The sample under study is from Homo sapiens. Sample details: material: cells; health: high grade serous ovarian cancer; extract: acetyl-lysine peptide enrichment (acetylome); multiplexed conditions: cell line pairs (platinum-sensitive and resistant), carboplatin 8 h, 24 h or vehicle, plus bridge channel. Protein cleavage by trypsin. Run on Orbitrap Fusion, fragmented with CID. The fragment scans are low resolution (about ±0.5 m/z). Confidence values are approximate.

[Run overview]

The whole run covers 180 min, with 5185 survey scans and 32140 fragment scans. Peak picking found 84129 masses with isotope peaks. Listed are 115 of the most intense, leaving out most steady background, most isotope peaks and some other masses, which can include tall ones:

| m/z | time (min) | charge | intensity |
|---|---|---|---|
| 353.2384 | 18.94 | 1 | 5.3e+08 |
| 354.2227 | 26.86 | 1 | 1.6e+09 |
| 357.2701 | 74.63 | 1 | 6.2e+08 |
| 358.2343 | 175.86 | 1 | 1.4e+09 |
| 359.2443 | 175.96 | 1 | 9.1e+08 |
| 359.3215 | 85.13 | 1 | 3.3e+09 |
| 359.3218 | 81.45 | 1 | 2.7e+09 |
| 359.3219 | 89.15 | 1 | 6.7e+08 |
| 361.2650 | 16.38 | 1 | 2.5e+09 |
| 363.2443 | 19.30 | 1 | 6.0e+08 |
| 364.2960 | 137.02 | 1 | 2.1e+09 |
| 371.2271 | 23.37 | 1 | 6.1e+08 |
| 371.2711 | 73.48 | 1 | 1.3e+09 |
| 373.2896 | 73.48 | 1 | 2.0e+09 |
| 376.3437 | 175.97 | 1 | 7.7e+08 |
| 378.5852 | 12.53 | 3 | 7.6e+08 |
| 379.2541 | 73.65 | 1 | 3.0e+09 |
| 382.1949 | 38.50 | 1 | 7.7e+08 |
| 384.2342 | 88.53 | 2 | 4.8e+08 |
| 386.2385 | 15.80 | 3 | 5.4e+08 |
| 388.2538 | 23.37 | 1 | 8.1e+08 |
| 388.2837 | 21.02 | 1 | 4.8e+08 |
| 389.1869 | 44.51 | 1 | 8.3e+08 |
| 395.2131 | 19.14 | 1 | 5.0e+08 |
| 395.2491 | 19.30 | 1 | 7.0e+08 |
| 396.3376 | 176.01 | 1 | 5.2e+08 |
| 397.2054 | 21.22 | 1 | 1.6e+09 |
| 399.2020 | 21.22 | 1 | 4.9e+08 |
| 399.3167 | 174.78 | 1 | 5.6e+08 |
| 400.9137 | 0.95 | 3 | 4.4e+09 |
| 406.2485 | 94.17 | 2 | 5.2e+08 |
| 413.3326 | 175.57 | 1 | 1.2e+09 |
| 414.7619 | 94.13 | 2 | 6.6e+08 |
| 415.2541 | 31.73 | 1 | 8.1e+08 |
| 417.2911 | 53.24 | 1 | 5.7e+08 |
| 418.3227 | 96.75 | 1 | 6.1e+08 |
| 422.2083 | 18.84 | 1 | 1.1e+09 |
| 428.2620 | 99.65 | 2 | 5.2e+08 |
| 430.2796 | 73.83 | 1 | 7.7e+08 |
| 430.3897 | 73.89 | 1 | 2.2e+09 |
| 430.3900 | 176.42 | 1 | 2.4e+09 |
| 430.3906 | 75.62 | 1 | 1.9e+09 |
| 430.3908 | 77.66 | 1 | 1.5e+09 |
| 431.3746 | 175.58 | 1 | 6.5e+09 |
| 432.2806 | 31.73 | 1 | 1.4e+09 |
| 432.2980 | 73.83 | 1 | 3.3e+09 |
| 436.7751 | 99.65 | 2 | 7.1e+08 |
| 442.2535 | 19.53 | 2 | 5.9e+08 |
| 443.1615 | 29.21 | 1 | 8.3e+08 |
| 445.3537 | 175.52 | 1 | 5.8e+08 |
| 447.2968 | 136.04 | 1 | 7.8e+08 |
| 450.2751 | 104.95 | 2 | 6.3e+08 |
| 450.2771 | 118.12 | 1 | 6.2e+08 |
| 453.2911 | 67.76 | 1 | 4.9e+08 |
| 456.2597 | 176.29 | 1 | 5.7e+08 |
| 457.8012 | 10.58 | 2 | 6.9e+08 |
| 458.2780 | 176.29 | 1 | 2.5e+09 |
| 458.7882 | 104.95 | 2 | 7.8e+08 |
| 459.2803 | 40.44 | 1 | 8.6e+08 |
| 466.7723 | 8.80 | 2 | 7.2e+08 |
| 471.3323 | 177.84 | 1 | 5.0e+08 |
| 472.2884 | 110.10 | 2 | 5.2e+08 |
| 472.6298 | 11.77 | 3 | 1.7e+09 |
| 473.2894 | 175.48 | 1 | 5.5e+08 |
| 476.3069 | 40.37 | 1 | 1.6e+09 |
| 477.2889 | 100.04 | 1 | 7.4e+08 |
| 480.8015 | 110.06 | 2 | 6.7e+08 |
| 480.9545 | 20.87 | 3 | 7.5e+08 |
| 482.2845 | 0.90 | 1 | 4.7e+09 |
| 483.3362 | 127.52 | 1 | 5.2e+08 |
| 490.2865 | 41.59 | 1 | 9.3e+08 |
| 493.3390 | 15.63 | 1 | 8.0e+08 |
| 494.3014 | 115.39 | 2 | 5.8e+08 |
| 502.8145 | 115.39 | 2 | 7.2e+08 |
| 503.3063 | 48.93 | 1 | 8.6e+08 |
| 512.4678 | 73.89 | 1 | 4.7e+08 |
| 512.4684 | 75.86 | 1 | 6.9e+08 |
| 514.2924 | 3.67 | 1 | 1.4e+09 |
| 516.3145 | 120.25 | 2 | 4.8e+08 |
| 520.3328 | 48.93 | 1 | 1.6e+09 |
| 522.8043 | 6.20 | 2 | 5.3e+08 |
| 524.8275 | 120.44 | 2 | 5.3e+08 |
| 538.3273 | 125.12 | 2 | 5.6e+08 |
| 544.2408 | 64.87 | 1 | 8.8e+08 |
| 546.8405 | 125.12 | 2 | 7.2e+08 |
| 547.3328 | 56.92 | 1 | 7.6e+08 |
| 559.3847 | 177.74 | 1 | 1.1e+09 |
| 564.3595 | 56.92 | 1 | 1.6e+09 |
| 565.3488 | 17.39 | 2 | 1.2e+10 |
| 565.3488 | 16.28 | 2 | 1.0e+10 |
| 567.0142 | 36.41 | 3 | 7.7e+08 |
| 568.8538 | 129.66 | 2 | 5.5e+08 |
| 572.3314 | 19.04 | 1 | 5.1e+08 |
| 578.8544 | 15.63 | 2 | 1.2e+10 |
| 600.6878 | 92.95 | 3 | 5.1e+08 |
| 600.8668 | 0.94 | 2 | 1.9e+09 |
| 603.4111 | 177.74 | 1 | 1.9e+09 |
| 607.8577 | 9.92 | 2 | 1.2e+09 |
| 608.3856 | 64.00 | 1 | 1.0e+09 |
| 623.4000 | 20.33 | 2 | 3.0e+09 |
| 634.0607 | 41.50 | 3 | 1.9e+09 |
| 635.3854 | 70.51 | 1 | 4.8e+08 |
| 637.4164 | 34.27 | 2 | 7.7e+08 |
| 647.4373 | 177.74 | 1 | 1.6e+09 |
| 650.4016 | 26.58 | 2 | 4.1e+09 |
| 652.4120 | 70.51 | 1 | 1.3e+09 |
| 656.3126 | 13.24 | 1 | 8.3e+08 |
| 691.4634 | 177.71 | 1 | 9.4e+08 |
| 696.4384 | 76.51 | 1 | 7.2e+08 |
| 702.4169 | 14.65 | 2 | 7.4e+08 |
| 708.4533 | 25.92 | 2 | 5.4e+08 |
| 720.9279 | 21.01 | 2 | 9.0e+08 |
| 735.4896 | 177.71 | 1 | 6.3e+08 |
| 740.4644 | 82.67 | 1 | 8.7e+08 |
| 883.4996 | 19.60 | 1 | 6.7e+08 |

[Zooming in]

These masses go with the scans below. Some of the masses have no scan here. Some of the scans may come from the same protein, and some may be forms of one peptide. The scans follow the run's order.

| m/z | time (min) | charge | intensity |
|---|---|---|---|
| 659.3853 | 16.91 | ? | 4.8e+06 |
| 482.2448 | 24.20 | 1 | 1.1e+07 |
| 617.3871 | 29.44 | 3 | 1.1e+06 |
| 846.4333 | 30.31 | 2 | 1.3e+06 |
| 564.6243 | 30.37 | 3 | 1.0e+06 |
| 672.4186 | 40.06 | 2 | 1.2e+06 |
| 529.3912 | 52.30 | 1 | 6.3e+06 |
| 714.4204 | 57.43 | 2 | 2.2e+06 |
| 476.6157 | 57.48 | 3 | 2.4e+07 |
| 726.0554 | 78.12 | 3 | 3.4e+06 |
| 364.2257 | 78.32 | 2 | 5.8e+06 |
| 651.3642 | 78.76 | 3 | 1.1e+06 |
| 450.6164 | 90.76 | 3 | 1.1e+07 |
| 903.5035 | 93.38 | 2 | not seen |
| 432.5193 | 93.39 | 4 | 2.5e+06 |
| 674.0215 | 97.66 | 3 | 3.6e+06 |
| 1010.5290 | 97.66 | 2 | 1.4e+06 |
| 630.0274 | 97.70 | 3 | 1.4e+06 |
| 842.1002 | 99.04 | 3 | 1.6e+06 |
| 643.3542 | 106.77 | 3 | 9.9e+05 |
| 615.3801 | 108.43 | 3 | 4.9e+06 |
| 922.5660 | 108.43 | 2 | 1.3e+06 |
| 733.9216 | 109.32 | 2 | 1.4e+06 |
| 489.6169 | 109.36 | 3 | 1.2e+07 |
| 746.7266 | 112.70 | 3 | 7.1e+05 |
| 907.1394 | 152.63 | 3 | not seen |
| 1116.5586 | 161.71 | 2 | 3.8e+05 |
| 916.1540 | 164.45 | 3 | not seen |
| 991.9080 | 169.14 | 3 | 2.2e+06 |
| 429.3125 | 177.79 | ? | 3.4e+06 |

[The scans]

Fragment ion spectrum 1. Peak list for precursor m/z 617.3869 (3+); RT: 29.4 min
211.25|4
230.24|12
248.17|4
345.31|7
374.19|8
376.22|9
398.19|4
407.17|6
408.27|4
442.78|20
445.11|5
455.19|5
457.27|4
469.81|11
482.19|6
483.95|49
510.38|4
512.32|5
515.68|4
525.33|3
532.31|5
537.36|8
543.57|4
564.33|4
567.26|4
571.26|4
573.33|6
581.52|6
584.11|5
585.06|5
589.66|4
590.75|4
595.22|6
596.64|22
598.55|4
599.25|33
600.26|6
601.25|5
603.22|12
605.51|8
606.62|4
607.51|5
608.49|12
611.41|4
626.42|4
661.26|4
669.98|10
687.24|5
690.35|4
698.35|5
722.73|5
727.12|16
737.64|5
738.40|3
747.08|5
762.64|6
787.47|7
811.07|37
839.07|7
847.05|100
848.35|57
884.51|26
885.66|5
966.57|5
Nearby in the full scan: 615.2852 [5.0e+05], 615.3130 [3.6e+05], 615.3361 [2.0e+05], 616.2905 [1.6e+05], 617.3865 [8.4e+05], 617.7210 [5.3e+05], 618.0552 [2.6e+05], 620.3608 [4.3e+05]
Labelled peaks: 376.22 is y1+ +K[TMT6plex]; 603.22 is y3+ +GK[Acetyl]; 690.35 is y4+ +S; 787.47 is y5+ +P; 884.51 is y6+ +P; 442.78 is y6++; 669.98 is y8++ +PK[TMT6plex]; 727.12 is y10++ +GG; 762.64 is y11++ +A; 398.19 is b2+ +[TMT6plex]-PA; 455.19 is b3+ +G; 512.32 is b4+ +G; 966.57 is b6+ +PK[TMT6plex]; 483.95 is b6++; 532.31 is b7++ +P; 885.66 is y6+ 13C
Likeliest peptide: [TMT6plex]-PAGGPK[TMT6plex]PPSGK[Acetyl]K[TMT6plex], 0.99

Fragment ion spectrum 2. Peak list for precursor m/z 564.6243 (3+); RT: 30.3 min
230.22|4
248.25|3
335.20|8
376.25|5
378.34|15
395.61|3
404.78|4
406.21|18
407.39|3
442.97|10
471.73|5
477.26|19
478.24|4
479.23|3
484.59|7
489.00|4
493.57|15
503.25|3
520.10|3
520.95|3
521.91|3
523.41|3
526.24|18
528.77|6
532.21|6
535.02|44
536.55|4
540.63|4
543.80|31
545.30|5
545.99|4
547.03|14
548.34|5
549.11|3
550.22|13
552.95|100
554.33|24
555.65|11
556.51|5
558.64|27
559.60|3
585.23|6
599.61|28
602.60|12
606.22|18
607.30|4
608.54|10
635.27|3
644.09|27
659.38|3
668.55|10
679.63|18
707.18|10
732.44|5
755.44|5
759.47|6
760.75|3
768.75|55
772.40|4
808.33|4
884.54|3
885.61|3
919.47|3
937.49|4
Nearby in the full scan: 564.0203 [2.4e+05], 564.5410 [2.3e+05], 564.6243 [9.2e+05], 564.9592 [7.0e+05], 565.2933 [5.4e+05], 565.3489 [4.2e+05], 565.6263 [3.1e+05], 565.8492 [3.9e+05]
Labelled peaks: 335.20 is y2+ +C[Carbamidomethyl]R; 406.21 is y3+ +A; 477.26 is y4+ +A; 606.22 is y5+ +E; 808.33 is y7+ +TT; 404.78 is y7++; 937.49 is y8+ +E; 554.33 is y9++ +K[Acetyl]; 755.44 is b4+; 378.34 is b4++; 884.54 is b5+ +E; 442.97 is b5++; 493.57 is b6++ +T; 543.80 is b7++ +T; 608.54 is b8++ +E; 644.09 is b9++ +A; 679.63 is b10++ +A; 759.47 is b11++ +C[Carbamidomethyl]; 535.02 is b7-H2O++; 558.64 is precursor-H2O+++; 407.39 is y3+ 13C; 478.24 is y4+ 13C; 607.30 is y5+ 13C
Likeliest peptide: [TMT6plex]-NQLK[Acetyl]ETTEAAC[Carbamidomethyl]R, 0.99

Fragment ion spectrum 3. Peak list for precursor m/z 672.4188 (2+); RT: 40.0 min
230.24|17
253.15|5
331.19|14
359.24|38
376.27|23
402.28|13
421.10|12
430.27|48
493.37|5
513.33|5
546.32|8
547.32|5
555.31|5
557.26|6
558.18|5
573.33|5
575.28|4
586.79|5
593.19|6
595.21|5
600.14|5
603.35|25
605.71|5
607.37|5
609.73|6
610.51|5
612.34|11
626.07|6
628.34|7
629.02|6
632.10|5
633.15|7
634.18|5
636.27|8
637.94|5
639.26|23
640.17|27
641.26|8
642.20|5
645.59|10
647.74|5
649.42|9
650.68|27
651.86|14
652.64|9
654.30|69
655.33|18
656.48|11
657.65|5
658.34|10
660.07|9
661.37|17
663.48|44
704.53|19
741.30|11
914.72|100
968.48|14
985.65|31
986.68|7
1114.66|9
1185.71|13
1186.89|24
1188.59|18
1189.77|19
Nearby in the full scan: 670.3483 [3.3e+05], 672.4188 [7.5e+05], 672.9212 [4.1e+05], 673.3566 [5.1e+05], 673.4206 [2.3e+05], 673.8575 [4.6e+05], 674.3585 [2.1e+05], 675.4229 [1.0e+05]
Labelled peaks: 376.27 is y1+ +K[TMT6plex]; 546.32 is y2+ +K[Acetyl]; 603.35 is y3+ +G; 704.53 is y4+ +T; 914.72 is y6+ +PL; 985.65 is y7+ +A; 493.37 is y7++; 359.24 is b1+ +[TMT6plex]-E; 430.27 is b2+ +A; 640.17 is b4+ +PL; 741.30 is b5+ +T; 968.48 is b7+ +GK[Acetyl]; 331.19 is a1+; 402.28 is a2+; 663.48 is precursor-H2O++; 641.26 is b4+ 13C; 986.68 is y7+ 13C
Likeliest peptide: [TMT6plex]-EAPLTGK[Acetyl]K[TMT6plex], 0.98

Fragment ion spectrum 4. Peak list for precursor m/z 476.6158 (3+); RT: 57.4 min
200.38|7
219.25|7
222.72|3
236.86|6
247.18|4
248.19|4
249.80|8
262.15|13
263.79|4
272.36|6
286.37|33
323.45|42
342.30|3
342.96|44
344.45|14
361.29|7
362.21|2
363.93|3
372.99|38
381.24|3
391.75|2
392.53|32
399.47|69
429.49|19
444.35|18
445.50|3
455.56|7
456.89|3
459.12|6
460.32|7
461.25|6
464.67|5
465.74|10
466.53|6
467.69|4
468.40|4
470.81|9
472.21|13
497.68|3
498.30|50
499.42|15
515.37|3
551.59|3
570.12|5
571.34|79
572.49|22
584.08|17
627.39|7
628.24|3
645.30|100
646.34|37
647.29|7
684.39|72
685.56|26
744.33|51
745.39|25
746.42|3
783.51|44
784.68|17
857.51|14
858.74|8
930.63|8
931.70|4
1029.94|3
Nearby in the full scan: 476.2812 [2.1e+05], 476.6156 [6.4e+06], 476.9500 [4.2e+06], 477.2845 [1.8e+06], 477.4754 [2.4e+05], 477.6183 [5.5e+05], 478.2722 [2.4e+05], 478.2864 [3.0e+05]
Labelled peaks: 262.15 is y2+ +SR; 498.30 is y4+ +VH; 249.80 is y4++; 645.30 is y5+ +F; 323.45 is y5++; 744.33 is y6+ +V; 372.99 is y6++; 857.51 is y7+ +L; 429.49 is y7++; 472.21 is b2+ +[TMT6plex]-NQ; 571.34 is b3+ +V; 684.39 is b4+ +L; 342.96 is b4++; 783.51 is b5+ +V; 392.53 is b5++; 930.63 is b6+ +F; 465.74 is b6++; 515.37 is b7++ +V; 584.08 is b8++ +H; 381.24 is y3-H2O+; 456.89 is b6-H2O++; 444.35 is a2+; 286.37 is b3++ or y7+++; 470.81 is precursor-H2O+++; 499.42 is y4+ 13C; 572.49 is b3+ 13C; 646.34 is y5+ 13C; 685.56 is b4+ 13C; 745.39 is y6+ 13C; 784.68 is b5+ 13C; 931.70 is b6+ 13C
Likeliest peptide: [TMT6plex]-NQVLVFVHSR, 0.99

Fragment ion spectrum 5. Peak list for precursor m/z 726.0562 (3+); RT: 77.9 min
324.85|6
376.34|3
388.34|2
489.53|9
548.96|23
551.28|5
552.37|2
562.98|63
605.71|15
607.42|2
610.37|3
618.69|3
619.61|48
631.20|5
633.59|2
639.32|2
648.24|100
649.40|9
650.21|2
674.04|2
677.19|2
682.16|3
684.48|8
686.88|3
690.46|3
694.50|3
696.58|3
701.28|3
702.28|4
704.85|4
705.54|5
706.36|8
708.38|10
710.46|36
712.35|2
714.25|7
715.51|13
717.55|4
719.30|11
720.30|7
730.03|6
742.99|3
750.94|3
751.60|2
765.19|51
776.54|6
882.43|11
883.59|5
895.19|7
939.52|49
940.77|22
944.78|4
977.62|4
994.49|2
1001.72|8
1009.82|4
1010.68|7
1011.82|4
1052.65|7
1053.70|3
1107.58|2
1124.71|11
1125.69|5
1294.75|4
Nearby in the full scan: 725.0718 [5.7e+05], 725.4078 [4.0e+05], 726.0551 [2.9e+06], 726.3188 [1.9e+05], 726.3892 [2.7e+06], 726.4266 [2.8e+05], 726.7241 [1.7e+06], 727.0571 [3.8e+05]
Labelled peaks: 388.34 is y3+ +VNR; 551.28 is y4+ +Y; 648.24 is y5+ +P; 719.30 is y6+ +A; 882.43 is y7+ +Y; 939.52 is y8+ +G; 1052.65 is y9+ +I; 776.54 is b4+; 977.62 is b7+ +SGG; 489.53 is b7++; 1124.71 is b8+ +F; 562.98 is b8++; 619.61 is b9++ +I; 1294.75 is b10+ +G; 765.19 is b12++ +YA; 895.19 is b14++ +PY; 1001.72 is b16++ +VN; 552.37 is y4+ 13C; 649.40 is y5+ 13C; 883.59 is y7+ 13C; 1053.70 is y9+ 13C; 1125.69 is b8+ 13C
Likeliest peptide: [TMT6plex]-RYLNSGGFIGYAPYVNR, 0.99

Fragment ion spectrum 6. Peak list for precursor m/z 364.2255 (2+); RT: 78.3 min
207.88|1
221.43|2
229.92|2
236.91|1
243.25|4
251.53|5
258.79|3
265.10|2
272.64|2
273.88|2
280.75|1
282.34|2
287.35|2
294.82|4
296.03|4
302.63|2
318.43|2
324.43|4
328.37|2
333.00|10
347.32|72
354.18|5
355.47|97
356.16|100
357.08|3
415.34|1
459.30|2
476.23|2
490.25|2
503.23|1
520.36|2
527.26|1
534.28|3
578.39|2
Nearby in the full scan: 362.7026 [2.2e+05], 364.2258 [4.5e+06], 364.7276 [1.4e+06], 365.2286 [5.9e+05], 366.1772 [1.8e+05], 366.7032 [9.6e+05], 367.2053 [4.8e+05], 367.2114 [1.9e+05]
Labelled peaks: no assignments
Likeliest peptide: no confident match

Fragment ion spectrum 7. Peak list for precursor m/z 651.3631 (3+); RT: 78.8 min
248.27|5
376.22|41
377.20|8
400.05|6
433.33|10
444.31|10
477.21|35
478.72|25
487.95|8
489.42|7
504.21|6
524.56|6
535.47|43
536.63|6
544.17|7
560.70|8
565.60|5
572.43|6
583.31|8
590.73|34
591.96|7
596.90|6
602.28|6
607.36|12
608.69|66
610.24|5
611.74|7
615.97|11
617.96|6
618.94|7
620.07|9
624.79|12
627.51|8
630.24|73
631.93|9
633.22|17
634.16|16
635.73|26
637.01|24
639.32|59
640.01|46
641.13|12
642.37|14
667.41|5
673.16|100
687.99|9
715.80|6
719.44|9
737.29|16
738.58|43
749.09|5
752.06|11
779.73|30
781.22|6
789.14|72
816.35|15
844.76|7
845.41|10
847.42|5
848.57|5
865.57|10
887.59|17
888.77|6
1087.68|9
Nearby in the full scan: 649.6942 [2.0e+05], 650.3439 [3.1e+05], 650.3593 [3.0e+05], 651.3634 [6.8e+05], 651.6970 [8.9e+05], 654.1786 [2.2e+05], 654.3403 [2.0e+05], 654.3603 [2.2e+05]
Labelled peaks: 376.22 is y1+ +K[TMT6plex]; 477.21 is y2+ +T; 737.29 is y4+ +EM; 433.33 is y5++ +Q; 816.35 is b5+; 444.31 is b6++ +A; 487.95 is b7++ +S; 544.17 is b8++ +L; 608.69 is b9++ +Q; 673.16 is b10++ +E; 738.58 is b11++ +M; 789.14 is b12++ +T; 847.42 is y5-H2O+; 478.72 is b7-H2O++; 377.20 is y1+ 13C
Likeliest peptide: [TMT6plex]-SEK[Acetyl]SIASLQEMTK[TMT6plex], 0.99

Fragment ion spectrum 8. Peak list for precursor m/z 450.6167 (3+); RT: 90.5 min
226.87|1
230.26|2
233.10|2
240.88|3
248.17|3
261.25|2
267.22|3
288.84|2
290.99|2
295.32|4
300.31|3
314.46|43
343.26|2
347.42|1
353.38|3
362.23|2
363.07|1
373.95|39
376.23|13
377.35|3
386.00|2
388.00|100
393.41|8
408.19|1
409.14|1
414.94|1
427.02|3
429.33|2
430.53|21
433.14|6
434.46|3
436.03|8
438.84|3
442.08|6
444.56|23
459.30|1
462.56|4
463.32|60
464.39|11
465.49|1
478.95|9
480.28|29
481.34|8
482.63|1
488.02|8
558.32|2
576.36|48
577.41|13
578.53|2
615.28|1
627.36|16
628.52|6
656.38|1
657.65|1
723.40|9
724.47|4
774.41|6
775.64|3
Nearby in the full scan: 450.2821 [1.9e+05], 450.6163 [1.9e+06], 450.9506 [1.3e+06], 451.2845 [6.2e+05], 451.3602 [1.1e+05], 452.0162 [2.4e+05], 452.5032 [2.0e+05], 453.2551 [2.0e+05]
Labelled peaks: 376.23 is y1+ +K[TMT6plex]; 463.32 is y2+ +S; 576.36 is y3+ +L; 723.40 is y4+ +F; 362.23 is y4++; 436.03 is y5++ +F; 480.28 is b2+ +[TMT6plex]-IH; 627.36 is b3+ +F; 314.46 is b3++; 774.41 is b4+ +F; 388.00 is b4++; 478.95 is b6-H2O++; 377.35 is y1+ 13C; 464.39 is y2+ 13C; 481.34 is b2+ 13C; 577.41 is y3+ 13C; 628.52 is b3+ 13C; 724.47 is y4+ 13C
Likeliest peptide: [TMT6plex]-IHFFLSK[TMT6plex], 0.99

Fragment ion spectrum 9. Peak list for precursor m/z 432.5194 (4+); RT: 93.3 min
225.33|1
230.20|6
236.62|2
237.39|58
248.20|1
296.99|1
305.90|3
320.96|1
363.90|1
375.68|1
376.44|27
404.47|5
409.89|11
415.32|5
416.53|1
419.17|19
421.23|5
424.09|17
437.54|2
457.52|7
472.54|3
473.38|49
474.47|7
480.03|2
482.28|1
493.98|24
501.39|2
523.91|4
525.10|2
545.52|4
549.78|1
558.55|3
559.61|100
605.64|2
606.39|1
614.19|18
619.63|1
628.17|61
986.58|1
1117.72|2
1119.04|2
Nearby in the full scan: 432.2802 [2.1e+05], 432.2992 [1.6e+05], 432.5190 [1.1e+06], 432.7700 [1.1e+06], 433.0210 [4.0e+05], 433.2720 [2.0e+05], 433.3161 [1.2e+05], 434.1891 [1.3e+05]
Labelled peaks: 376.44 is y1+ +K[TMT6plex]; 473.38 is y2+ +P; 237.39 is y2++; 305.90 is y3++ +H; 558.55 is y7++; 493.98 is b6++; 1117.72 is b7+ +M; 559.61 is b7++; 628.17 is b8++ +H; 419.17 is b8+++ or y5-NH3++; 474.47 is y2+ 13C
Likeliest peptide: [TMT6plex]-RILNFLMHPK[TMT6plex], 0.99

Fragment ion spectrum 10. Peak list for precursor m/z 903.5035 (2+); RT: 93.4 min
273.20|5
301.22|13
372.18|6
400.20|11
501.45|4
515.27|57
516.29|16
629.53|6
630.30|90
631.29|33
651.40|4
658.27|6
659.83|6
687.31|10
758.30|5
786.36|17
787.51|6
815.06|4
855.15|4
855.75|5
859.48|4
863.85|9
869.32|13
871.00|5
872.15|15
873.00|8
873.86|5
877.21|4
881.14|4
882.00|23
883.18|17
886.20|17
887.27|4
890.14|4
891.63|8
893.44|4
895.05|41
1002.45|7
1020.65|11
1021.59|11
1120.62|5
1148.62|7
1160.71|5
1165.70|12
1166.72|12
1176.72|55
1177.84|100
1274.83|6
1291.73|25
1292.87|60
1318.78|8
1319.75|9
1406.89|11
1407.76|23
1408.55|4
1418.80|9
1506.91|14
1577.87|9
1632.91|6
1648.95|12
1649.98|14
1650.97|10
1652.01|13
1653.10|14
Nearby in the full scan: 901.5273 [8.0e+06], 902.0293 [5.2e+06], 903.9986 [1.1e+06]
Labelled peaks: 658.27 is y5+; 1020.65 is y8+ +NTF; 1176.72 is y10+ +GV; 1291.73 is y11+ +D; 1406.89 is y12+ +D; 301.22 is b1+ +[TMT6plex]-A; 400.20 is b2+ +V; 515.27 is b3+ +D; 630.30 is b4+ +D; 687.31 is b5+ +G; 786.36 is b6+ +V; 1148.62 is b9+ +NTF; 1318.78 is b10+ +K[Acetyl]; 659.83 is b10++; 1002.45 is y8-H2O+; 273.20 is a1+; 758.30 is a6+; 1120.62 is a9+; 516.29 is b3+ 13C; 631.29 is b4+ 13C
Likeliest peptide: [TMT6plex]-AVDDGVNTFK[Acetyl]VLTR, 0.99

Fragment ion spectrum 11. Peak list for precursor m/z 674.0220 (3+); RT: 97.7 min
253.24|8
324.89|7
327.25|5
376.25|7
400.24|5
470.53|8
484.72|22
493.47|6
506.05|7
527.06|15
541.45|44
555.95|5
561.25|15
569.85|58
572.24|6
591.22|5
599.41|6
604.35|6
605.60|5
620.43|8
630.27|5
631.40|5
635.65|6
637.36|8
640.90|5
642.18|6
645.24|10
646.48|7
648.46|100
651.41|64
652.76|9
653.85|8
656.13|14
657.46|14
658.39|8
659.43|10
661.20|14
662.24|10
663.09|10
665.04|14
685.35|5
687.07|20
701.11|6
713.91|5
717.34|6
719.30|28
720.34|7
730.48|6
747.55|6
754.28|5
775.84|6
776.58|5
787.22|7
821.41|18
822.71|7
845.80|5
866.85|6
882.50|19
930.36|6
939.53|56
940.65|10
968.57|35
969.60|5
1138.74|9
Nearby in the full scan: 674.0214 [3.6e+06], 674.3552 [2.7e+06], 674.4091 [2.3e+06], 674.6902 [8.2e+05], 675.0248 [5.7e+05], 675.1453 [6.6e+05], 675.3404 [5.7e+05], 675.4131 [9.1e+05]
Relative to scan 5, this peptide measures about 156.10 Da lighter. The peaks in common include scan 5's y5+, y6+, y7+ and y8+. Moved by the same mass, divided by the ion's charge: that scan's b4+ to 620.43 (b3+ here), b7+ to 821.41 (b6+ here), b8+ to 968.57 (b7+ here), b9++ to 541.45 (b8++ here), b10+ to 1138.74 (b9+ here).
Labelled peaks: 648.46 is y5+; 719.30 is y6+ +A; 882.50 is y7+ +Y; 939.53 is y8+ +G; 470.53 is y8++; 527.06 is y9++ +I; 657.46 is y12++ +GGF; 701.11 is y13++ +S; 620.43 is b3+ +[TMT6plex]-YLN; 821.41 is b6+ +SGG; 968.57 is b7+ +F; 541.45 is b8++ +I; 1138.74 is b9+ +G; 569.85 is b9++; 651.41 is b10++ +Y; 687.07 is b11++ +A; 631.40 is y5-NH3+; 720.34 is y6+ 13C; 940.65 is y8+ 13C; 969.60 is b7+ 13C
Likeliest peptide: [TMT6plex]-YLNSGGFIGYAPYVNR, 0.99

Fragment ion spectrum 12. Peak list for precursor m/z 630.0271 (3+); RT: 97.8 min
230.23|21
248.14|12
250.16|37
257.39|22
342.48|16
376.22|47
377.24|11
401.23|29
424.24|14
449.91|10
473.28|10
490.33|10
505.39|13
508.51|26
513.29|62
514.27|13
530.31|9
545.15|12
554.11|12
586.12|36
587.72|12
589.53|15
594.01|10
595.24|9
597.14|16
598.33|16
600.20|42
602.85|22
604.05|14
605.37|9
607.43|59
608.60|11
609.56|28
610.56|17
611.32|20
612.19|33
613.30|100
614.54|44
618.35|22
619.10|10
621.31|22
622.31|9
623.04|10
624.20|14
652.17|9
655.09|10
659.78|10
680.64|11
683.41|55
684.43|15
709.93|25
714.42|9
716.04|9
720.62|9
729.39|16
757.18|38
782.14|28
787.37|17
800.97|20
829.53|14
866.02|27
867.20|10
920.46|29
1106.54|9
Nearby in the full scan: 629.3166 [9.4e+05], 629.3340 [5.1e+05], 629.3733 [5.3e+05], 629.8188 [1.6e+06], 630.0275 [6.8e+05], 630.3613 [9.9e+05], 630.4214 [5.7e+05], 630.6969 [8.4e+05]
Labelled peaks: 376.22 is y1+ +K[TMT6plex]; 513.29 is y2+ +H; 683.41 is y4+ +GI; 490.33 is b2+ +[TMT6plex]-IF; 920.46 is b6+; 1106.54 is b7+ +W; 757.18 is b11++; 624.20 is precursor-H2O+++; 377.24 is y1+ 13C; 514.27 is y2+ 13C; 684.43 is y4+ 13C
Likeliest peptide: [TMT6plex]-IFVNGC[Carbamidomethyl]WVGIHK[TMT6plex], 0.99

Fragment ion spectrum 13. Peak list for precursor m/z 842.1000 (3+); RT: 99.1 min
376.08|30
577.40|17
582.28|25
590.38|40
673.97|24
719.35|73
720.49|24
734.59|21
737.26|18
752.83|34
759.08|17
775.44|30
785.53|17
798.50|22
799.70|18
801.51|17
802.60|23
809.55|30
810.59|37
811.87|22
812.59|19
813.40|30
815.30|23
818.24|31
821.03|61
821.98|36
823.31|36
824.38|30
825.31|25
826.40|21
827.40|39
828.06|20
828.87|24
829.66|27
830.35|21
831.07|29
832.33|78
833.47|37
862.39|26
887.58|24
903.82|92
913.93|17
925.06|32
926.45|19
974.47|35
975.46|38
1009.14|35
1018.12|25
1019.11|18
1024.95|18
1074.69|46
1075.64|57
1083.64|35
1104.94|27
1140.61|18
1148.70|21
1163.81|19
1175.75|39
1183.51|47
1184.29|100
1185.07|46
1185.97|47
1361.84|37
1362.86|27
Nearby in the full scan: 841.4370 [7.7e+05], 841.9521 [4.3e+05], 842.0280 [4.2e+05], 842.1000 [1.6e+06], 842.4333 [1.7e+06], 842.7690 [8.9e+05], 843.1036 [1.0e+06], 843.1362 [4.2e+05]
Labelled peaks: 577.40 is y5+; 862.39 is y7+ +WV; 975.46 is y8+ +I; 903.82 is y16++; 1024.95 is y18++ +LE; 1104.94 is y19++ +C[Carbamidomethyl]; 590.38 is b3+ +[TMT6plex]-SC[Carbamidomethyl]L; 719.35 is b4+ +E; 775.44 is b12++; 832.33 is b13++ +I; 925.06 is b14++ +W; 974.47 is b15++ +V; 1018.12 is b16++ +S; 1083.64 is b17++ +M; 1175.75 is b19++ +LA; 582.28 is y10++ or b8++; 1163.81 is y10+ or b8+; 1361.84 is y12+ or b10+; 720.49 is b4+ 13C
Likeliest peptide: [TMT6plex]-SC[Carbamidomethyl]LENSSRPTSTIWVSMLAR, 0.99

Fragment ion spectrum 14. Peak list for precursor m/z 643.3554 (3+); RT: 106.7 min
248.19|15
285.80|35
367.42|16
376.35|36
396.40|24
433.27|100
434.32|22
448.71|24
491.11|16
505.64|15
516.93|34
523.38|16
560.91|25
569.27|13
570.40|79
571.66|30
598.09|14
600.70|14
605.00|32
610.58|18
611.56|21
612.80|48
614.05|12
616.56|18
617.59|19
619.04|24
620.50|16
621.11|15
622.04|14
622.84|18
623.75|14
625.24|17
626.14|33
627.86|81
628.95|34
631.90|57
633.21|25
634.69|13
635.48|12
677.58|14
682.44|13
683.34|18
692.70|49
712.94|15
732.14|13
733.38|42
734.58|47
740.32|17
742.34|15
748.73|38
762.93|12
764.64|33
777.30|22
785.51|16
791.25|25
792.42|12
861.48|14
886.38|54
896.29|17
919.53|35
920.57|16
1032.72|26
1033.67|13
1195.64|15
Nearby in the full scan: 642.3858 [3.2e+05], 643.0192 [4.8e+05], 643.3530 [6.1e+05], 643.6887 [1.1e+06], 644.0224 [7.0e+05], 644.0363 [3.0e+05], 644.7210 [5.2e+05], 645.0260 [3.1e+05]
Labelled peaks: 376.35 is y1+ +K[TMT6plex]; 433.27 is y2+ +G; 570.40 is y3+ +H; 285.80 is y3++; 733.38 is y4+ +Y; 367.42 is y4++; 448.71 is y5++ +Y; 505.64 is y6++ +L; 569.27 is y7++ +Q; 619.04 is y8++ +V; 692.70 is y9++ +F; 785.51 is y10++ +W; 919.53 is b5+; 1032.72 is b6+ +L; 516.93 is b6++; 1195.64 is b7+ +Y; 748.73 is b9++ +YH; 777.30 is b10++ or y10-NH3++; 434.32 is y2+ 13C; 920.57 is b5+ 13C; 1033.67 is b6+ 13C
Likeliest peptide: [TMT6plex]-EWFVQLYYHGK[TMT6plex], 0.99

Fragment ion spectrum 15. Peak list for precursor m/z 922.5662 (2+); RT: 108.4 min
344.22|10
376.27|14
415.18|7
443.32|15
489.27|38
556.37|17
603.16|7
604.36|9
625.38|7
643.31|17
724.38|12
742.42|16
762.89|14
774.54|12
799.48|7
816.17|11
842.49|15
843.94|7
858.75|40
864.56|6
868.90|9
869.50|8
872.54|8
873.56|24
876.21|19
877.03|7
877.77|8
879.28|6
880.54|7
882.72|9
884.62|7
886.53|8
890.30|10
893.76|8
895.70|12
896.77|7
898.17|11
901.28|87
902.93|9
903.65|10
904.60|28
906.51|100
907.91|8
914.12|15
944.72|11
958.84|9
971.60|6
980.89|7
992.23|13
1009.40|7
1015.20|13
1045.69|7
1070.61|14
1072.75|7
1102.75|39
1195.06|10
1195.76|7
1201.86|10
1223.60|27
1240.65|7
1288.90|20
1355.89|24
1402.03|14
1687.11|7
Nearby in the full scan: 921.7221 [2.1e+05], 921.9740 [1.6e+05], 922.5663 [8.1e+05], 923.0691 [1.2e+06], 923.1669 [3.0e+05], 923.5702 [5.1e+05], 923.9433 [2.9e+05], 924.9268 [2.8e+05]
Labelled peaks: 376.27 is y1+ +K[TMT6plex]; 489.27 is y2+ +L; 604.36 is y3+ +D; 774.54 is y4+ +K[Acetyl]; 873.56 is y5+ +V; 944.72 is y6+ +A; 1045.69 is y7+ +T; 1102.75 is y8+ +G; 1201.86 is y9+ +V; 1288.90 is y10+ +S; 1402.03 is y11+ +L; 344.22 is b1+ +[TMT6plex]-N; 443.32 is b2+ +V; 556.37 is b3+ +L; 643.31 is b4+ +S; 742.42 is b5+ +V; 799.48 is b6+ +G; 971.60 is b8+ +TA; 1070.61 is b9+ +V; 1240.65 is b10+ +K[Acetyl]; 1355.89 is b11+ +D; 625.38 is b4-H2O+; 724.38 is b5-H2O+; 1223.60 is b10-NH3+; 415.18 is a2+; 872.54 is a7+
Likeliest peptide: [TMT6plex]-NVLSVGTAVK[Acetyl]DLK[TMT6plex], 0.99

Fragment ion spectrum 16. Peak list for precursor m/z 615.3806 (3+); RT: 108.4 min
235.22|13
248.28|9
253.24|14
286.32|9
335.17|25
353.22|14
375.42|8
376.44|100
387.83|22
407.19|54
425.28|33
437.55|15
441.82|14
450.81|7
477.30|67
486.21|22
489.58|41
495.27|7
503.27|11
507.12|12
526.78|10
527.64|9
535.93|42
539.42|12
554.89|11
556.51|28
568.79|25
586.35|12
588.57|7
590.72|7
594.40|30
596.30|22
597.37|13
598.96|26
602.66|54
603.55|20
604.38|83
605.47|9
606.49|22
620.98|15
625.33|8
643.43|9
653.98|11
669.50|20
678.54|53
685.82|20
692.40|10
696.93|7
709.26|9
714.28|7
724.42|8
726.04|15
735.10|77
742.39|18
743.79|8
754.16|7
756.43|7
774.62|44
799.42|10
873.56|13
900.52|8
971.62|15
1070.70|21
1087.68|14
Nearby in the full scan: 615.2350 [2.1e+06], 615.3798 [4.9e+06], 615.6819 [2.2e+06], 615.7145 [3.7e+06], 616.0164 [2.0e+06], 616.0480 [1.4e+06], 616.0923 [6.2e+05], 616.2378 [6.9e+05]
Same neutral mass as scan 15, in a different charge state and at about the same time. The peaks in common include scan 15's b6+, b8+, b9+, y1+, y2+, y3+, y4+ and y5+.
Labelled peaks: 376.44 is y1+ +K[TMT6plex]; 489.58 is y2+ +L; 604.38 is y3+ +D; 774.62 is y4+ +K[Acetyl]; 387.83 is y4++; 873.56 is y5+ +V; 437.55 is y5++; 556.51 is b3+ +[TMT6plex]-NVL; 643.43 is b4+ +S; 799.42 is b6+ +VG; 900.52 is b7+ +T; 450.81 is b7++; 971.62 is b8+ +A; 1070.70 is b9+ +V; 535.93 is b9++; 620.98 is b10++ +K[Acetyl]; 678.54 is b11++ +D; 735.10 is b12++ +L; 425.28 is b2-H2O+; 539.42 is b3-NH3+; 724.42 is b5-H2O+; 477.30 is b8-H2O++; 669.50 is b11-H2O++; 726.04 is b12-H2O++; 605.47 is y3+ 13C
Likeliest peptide: [TMT6plex]-NVLSVGTAVK[Acetyl]DLK[TMT6plex], 0.99

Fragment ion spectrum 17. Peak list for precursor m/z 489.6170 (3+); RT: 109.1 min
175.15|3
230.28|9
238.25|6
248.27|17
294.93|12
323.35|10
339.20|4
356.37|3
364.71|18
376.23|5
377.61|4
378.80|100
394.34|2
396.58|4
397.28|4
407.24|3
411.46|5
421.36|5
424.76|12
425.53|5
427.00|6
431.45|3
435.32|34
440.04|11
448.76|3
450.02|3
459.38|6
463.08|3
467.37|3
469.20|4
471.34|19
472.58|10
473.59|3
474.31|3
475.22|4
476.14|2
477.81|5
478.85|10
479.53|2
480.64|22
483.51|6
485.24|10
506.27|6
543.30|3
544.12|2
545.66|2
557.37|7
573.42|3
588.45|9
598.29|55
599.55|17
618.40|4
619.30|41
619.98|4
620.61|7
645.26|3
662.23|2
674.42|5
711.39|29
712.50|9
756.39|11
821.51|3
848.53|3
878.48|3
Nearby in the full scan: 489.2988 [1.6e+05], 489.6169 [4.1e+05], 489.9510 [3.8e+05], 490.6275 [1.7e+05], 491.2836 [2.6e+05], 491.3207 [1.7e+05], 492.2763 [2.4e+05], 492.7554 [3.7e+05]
Labelled peaks: 175.15 is y1+ +R; 485.24 is y3+ +YF; 598.29 is y4+ +L; 711.39 is y5+ +I; 356.37 is y5++; 848.53 is y6+ +H; 424.76 is y6++; 506.27 is b2+ +[TMT6plex]-EF; 619.30 is b3+ +I; 756.39 is b4+ +H; 378.80 is b4++; 435.32 is b5++ +I; 573.42 is b7++ +LY; 712.50 is y5+ 13C
Likeliest peptide: [TMT6plex]-EFIHILYFR, 0.99

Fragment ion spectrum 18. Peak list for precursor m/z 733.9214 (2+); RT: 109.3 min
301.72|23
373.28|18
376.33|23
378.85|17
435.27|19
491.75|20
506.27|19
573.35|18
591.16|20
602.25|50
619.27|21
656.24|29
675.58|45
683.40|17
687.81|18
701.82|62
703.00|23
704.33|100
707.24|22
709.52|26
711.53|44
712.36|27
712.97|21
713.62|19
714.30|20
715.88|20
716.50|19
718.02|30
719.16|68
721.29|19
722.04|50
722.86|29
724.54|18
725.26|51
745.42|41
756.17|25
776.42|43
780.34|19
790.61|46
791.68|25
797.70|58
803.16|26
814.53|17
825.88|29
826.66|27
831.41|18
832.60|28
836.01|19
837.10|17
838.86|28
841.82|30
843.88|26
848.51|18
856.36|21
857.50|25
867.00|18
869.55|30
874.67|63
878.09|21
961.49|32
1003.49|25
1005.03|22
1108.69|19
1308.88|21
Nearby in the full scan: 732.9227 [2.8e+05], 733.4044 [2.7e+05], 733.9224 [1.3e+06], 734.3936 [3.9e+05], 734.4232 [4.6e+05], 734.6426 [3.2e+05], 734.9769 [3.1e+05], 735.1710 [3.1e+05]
Same neutral mass as scan 17, in a different charge state and at about the same time. The peaks in common include scan 17's b2+, b3+, y5+ and y6+.
Labelled peaks: 711.53 is y5+; 848.51 is y6+ +H; 961.49 is y7+ +I; 1108.69 is y8+ +F; 506.27 is b2+ +[TMT6plex]-EF; 619.27 is b3+ +I; 869.55 is b5+ +HI; 831.41 is y6-NH3+; 725.26 is precursor-H2O++; 712.36 is y5+ 13C
Likeliest peptide: [TMT6plex]-EFIHILYFR, 0.90

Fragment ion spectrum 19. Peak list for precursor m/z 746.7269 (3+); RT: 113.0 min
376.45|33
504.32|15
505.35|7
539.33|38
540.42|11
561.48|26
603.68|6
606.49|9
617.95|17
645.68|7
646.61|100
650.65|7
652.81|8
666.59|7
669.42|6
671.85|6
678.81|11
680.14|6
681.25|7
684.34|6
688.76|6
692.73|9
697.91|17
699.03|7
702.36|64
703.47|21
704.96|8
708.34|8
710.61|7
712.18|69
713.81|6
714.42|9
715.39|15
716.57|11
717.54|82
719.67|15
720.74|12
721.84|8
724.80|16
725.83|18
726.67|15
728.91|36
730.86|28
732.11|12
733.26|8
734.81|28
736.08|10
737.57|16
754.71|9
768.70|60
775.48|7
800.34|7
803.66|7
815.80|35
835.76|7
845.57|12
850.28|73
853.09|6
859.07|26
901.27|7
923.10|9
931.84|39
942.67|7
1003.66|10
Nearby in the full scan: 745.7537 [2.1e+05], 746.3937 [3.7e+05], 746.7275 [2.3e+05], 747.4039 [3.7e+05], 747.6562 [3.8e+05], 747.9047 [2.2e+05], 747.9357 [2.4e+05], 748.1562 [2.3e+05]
Labelled peaks: 376.45 is y1+ +K[TMT6plex]; 539.33 is y2+ +Y; 702.36 is y3+ +Y; 815.80 is y4+ +I; 1003.66 is y6+ +GM; 715.39 is b4+; 561.48 is b7++ +WYG; 617.95 is b8++ +L; 646.61 is b9++ +G; 712.18 is b10++ +M; 768.70 is b11++ +I; 850.28 is b12++ +Y; 931.84 is b13++ +Y; 540.42 is y2+ 13C; 703.47 is y3+ 13C
Likeliest peptide: [TMT6plex]-HYNAWYGLGMIYYK[TMT6plex] with an M+1 precursor, 0.99

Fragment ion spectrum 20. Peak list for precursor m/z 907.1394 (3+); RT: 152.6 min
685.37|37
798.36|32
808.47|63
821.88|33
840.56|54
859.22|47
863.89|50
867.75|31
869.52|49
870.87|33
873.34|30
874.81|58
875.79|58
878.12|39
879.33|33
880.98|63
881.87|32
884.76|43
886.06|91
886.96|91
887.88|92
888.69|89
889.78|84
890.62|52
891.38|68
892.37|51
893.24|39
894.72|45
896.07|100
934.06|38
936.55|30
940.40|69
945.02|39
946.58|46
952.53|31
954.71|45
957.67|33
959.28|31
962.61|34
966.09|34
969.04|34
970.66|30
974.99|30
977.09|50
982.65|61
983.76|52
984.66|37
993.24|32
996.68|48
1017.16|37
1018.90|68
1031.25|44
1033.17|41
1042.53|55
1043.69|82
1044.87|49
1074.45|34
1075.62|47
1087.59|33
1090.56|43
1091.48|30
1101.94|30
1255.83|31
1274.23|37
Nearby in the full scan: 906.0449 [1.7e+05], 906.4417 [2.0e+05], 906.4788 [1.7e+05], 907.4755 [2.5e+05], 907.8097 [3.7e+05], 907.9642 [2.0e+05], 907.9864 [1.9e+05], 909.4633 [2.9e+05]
Labelled peaks: 808.47 is y6+; 1075.62 is y18++; 685.37 is b4+; 798.36 is b5+ +L; 1042.53 is b7+ +ED
Likeliest peptide: [TMT6plex]-QVLDLEDLVFTQGSHFMANK[Acetyl]R, 0.90

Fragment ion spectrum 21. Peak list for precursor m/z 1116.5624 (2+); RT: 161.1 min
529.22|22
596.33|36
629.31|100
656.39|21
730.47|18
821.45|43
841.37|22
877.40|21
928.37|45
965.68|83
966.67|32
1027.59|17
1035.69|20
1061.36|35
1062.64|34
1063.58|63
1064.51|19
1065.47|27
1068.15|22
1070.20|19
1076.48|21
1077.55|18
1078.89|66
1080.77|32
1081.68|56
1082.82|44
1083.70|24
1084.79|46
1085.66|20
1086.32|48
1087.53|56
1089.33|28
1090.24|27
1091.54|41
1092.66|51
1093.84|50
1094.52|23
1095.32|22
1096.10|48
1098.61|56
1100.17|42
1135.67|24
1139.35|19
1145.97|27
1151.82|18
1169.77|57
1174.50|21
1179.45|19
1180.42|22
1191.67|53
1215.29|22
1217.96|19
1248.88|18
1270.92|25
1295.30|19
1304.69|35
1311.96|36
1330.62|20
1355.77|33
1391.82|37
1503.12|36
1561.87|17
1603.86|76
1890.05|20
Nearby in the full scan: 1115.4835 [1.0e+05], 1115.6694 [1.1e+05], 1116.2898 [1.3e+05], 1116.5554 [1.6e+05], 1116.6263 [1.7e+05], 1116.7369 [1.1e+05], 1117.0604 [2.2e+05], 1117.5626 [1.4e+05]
Labelled peaks: 629.31 is y5+; 841.37 is y7+ +PD; 928.37 is y8+ +S; 1169.77 is y11+ +GAL; 1355.77 is y12+ +W; 1890.05 is y16+; 730.47 is b4+; 877.40 is b5+ +F; 1063.58 is b6+ +W; 1191.67 is b8+ +GA; 1304.69 is b9+ +L; 1391.82 is b10+ +S; 1603.86 is b12+ +PD; 1094.52 is y10-H2O+; 1035.69 is a6+; 1092.66 is a7+; 1064.51 is b6+ 13C
Likeliest peptide: [TMT6plex]-LWSNFWGALSPDGYYAR, 0.99

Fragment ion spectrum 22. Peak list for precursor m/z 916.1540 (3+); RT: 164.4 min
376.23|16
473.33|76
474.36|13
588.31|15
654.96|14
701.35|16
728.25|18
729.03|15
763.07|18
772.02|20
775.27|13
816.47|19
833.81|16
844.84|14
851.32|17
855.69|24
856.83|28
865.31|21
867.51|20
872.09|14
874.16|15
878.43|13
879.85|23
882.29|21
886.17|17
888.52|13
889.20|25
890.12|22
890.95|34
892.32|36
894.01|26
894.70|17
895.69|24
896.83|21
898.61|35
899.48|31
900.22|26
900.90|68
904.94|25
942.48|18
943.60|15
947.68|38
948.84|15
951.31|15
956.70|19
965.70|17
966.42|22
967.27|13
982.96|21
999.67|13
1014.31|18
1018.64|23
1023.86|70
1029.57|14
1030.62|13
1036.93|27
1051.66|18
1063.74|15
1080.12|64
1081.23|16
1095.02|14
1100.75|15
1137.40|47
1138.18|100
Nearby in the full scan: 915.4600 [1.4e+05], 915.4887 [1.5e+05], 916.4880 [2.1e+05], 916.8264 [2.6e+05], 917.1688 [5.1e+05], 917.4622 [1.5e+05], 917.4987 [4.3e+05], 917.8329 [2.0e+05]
Labelled peaks: 376.23 is y1+ +K[TMT6plex]; 473.33 is y2+ +P; 588.31 is y3+ +D; 816.47 is y5+ +DL; 947.68 is y6+ +M; 1018.64 is y7+ +A; 1063.74 is b8+; 654.96 is b10++ +MN; 772.02 is b12++ +FS; 865.31 is b13++ +W; 900.90 is b14++ +A; 966.42 is b15++ +M; 1023.86 is b16++ +D; 1080.12 is b17++ +L; 1137.40 is b18++ +D; 474.36 is y2+ 13C; 948.84 is y6+ 13C
Likeliest peptide: [TMT6plex]-LGQTHLALMNFSWAMDLDPK[TMT6plex], 0.99

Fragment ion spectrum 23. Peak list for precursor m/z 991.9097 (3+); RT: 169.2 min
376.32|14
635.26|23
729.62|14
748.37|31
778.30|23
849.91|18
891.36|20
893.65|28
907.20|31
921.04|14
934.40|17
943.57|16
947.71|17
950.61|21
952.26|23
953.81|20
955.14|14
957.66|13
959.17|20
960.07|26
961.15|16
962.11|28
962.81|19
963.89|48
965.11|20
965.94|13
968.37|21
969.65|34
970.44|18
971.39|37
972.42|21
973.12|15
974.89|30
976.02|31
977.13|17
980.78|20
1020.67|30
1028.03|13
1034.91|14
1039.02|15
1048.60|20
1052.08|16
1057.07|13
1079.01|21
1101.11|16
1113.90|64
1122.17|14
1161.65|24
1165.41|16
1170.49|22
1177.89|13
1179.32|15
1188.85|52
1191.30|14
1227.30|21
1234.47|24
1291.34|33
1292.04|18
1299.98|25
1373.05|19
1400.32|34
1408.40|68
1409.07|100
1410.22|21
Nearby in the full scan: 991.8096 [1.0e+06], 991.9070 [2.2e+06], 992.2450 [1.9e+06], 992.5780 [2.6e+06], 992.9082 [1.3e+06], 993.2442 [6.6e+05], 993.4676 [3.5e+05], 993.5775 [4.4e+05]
Labelled peaks: 376.32 is y1+ +K[TMT6plex]; 778.30 is y5+; 891.36 is y6+ +I; 1188.85 is y9+ +PSL; 729.62 is y11++ +LR; 849.91 is y13++ +LQ; 907.20 is y14++ +N; 963.89 is y15++ +I; 1020.67 is y16++ +N; 1113.90 is y17++ +W; 1170.49 is y18++ +I; 1227.30 is y19++ +N; 1291.34 is y20++ +Q; 635.26 is b3+ +[TMT6plex]-YQN; 748.37 is b4+ +I; 934.40 is b5+ +W; 1048.60 is b6+ +N; 1161.65 is b7+ +I; 893.65 is b12++; 1177.89 is b18++; 1234.47 is b19++ +I; 1299.98 is b20++ +M
Likeliest peptide: [TMT6plex]-YQNIWNINLQLRPSLITGIMK[TMT6plex], 0.99

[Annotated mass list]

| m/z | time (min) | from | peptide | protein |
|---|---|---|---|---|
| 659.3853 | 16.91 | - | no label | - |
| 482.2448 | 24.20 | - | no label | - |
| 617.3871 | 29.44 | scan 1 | [TMT6plex]-PAGGPK[TMT6plex]PPSGK[Acetyl]K[TMT6plex] | CCT8 |
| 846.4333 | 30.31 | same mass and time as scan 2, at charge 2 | [TMT6plex]-NQLK[Acetyl]ETTEAAC[Carbamidomethyl]R | GSTK1 |
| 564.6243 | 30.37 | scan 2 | [TMT6plex]-NQLK[Acetyl]ETTEAAC[Carbamidomethyl]R | GSTK1 |
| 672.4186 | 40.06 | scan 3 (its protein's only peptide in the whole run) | [TMT6plex]-EAPLTGK[Acetyl]K[TMT6plex] | KRI1 (rests on one peptide) |
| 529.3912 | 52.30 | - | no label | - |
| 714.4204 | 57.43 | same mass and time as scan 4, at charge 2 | [TMT6plex]-NQVLVFVHSR | SNRNP200 |
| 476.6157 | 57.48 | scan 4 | [TMT6plex]-NQVLVFVHSR | SNRNP200 |
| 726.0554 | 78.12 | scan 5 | [TMT6plex]-RYLNSGGFIGYAPYVNR | PLOD2 |
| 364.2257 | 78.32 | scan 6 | no label | - |
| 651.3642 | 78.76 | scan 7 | [TMT6plex]-SEK[Acetyl]SIASLQEMTK[TMT6plex] | NPAT |
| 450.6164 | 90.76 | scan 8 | [TMT6plex]-IHFFLSK[TMT6plex] | DEK |
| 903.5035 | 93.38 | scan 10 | [TMT6plex]-AVDDGVNTFK[Acetyl]VLTR | CCT8 |
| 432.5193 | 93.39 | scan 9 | [TMT6plex]-RILNFLMHPK[TMT6plex] | DEK |
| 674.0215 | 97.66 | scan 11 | [TMT6plex]-YLNSGGFIGYAPYVNR | PLOD2 |
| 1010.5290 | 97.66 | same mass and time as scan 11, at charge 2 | [TMT6plex]-YLNSGGFIGYAPYVNR | PLOD2 |
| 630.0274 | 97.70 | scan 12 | [TMT6plex]-IFVNGC[Carbamidomethyl]WVGIHK[TMT6plex] | POLR2B |
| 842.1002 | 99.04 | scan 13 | [TMT6plex]-SC[Carbamidomethyl]LENSSRPTSTIWVSMLAR | POLR2B |
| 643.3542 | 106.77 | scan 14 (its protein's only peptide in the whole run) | [TMT6plex]-EWFVQLYYHGK[TMT6plex] | ACP6 (rests on one peptide) |
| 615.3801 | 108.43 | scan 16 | [TMT6plex]-NVLSVGTAVK[Acetyl]DLK[TMT6plex] | NPAT |
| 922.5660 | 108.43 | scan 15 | [TMT6plex]-NVLSVGTAVK[Acetyl]DLK[TMT6plex] | NPAT |
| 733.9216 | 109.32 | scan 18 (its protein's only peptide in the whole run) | [TMT6plex]-EFIHILYFR | ACTR10 (rests on one peptide) |
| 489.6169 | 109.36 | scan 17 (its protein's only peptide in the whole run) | [TMT6plex]-EFIHILYFR | ACTR10 (rests on one peptide) |
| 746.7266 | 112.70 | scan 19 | [TMT6plex]-HYNAWYGLGMIYYK[TMT6plex] with an M+1 precursor | CDC27 |
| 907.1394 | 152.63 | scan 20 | [TMT6plex]-QVLDLEDLVFTQGSHFMANK[Acetyl]R | SNRNP200 |
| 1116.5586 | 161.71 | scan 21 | [TMT6plex]-LWSNFWGALSPDGYYAR | PLOD2 |
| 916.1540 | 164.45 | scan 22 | [TMT6plex]-LGQTHLALMNFSWAMDLDPK[TMT6plex] | CDC27 |
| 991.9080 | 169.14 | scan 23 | [TMT6plex]-YQNIWNINLQLRPSLITGIMK[TMT6plex] | GSTK1 |
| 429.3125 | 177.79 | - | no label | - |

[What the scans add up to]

- Scans 1 and 10: 2 peptides of T-complex protein 1 subunit theta (CCT8, P50990). These scans cover residues 391-404 and 529-540 of its 548 residues.
- Scans 2 and 23: 2 peptides of Glutathione S-transferase kappa 1 (GSTK1, Q9Y2Q3). These scans cover residues 29-49 and 166-177 of its 226 residues.
- Scans 4 and 20: 2 peptides of U5 small nuclear ribonucleoprotein 200 kDa helicase (SNRNP200, O75643). These scans cover residues 407-427 and 719-728 of its 2136 residues.
- Scans 5, 11 and 21: 3 peptides of Procollagen-lysine,2-oxoglutarate 5-dioxygenase 2 (PLOD2, O00469). These scans cover residues 162-178 and 424-440 of its 737 residues.
- Scans 7, 15 and 16: 2 peptides of Protein NPAT (NPAT, Q14207). These scans cover residues 1197-1209 and 1219-1231 of its 1427 residues.
- Scans 8 and 9: 2 peptides of Protein DEK (DEK, P35659). These scans cover residues 94-100 and 178-187 of its 375 residues.
- Scans 12 and 13: 2 peptides of DNA-directed RNA polymerase II subunit RPB2 (POLR2B, P30876). These scans cover residues 223-242 and 567-578 of its 1174 residues.
- Scans 19 and 22: 2 peptides of Cell division cycle protein 27 homolog (CDC27, P30260). These scans cover residues 634-647 and 750-769 of its 824 residues.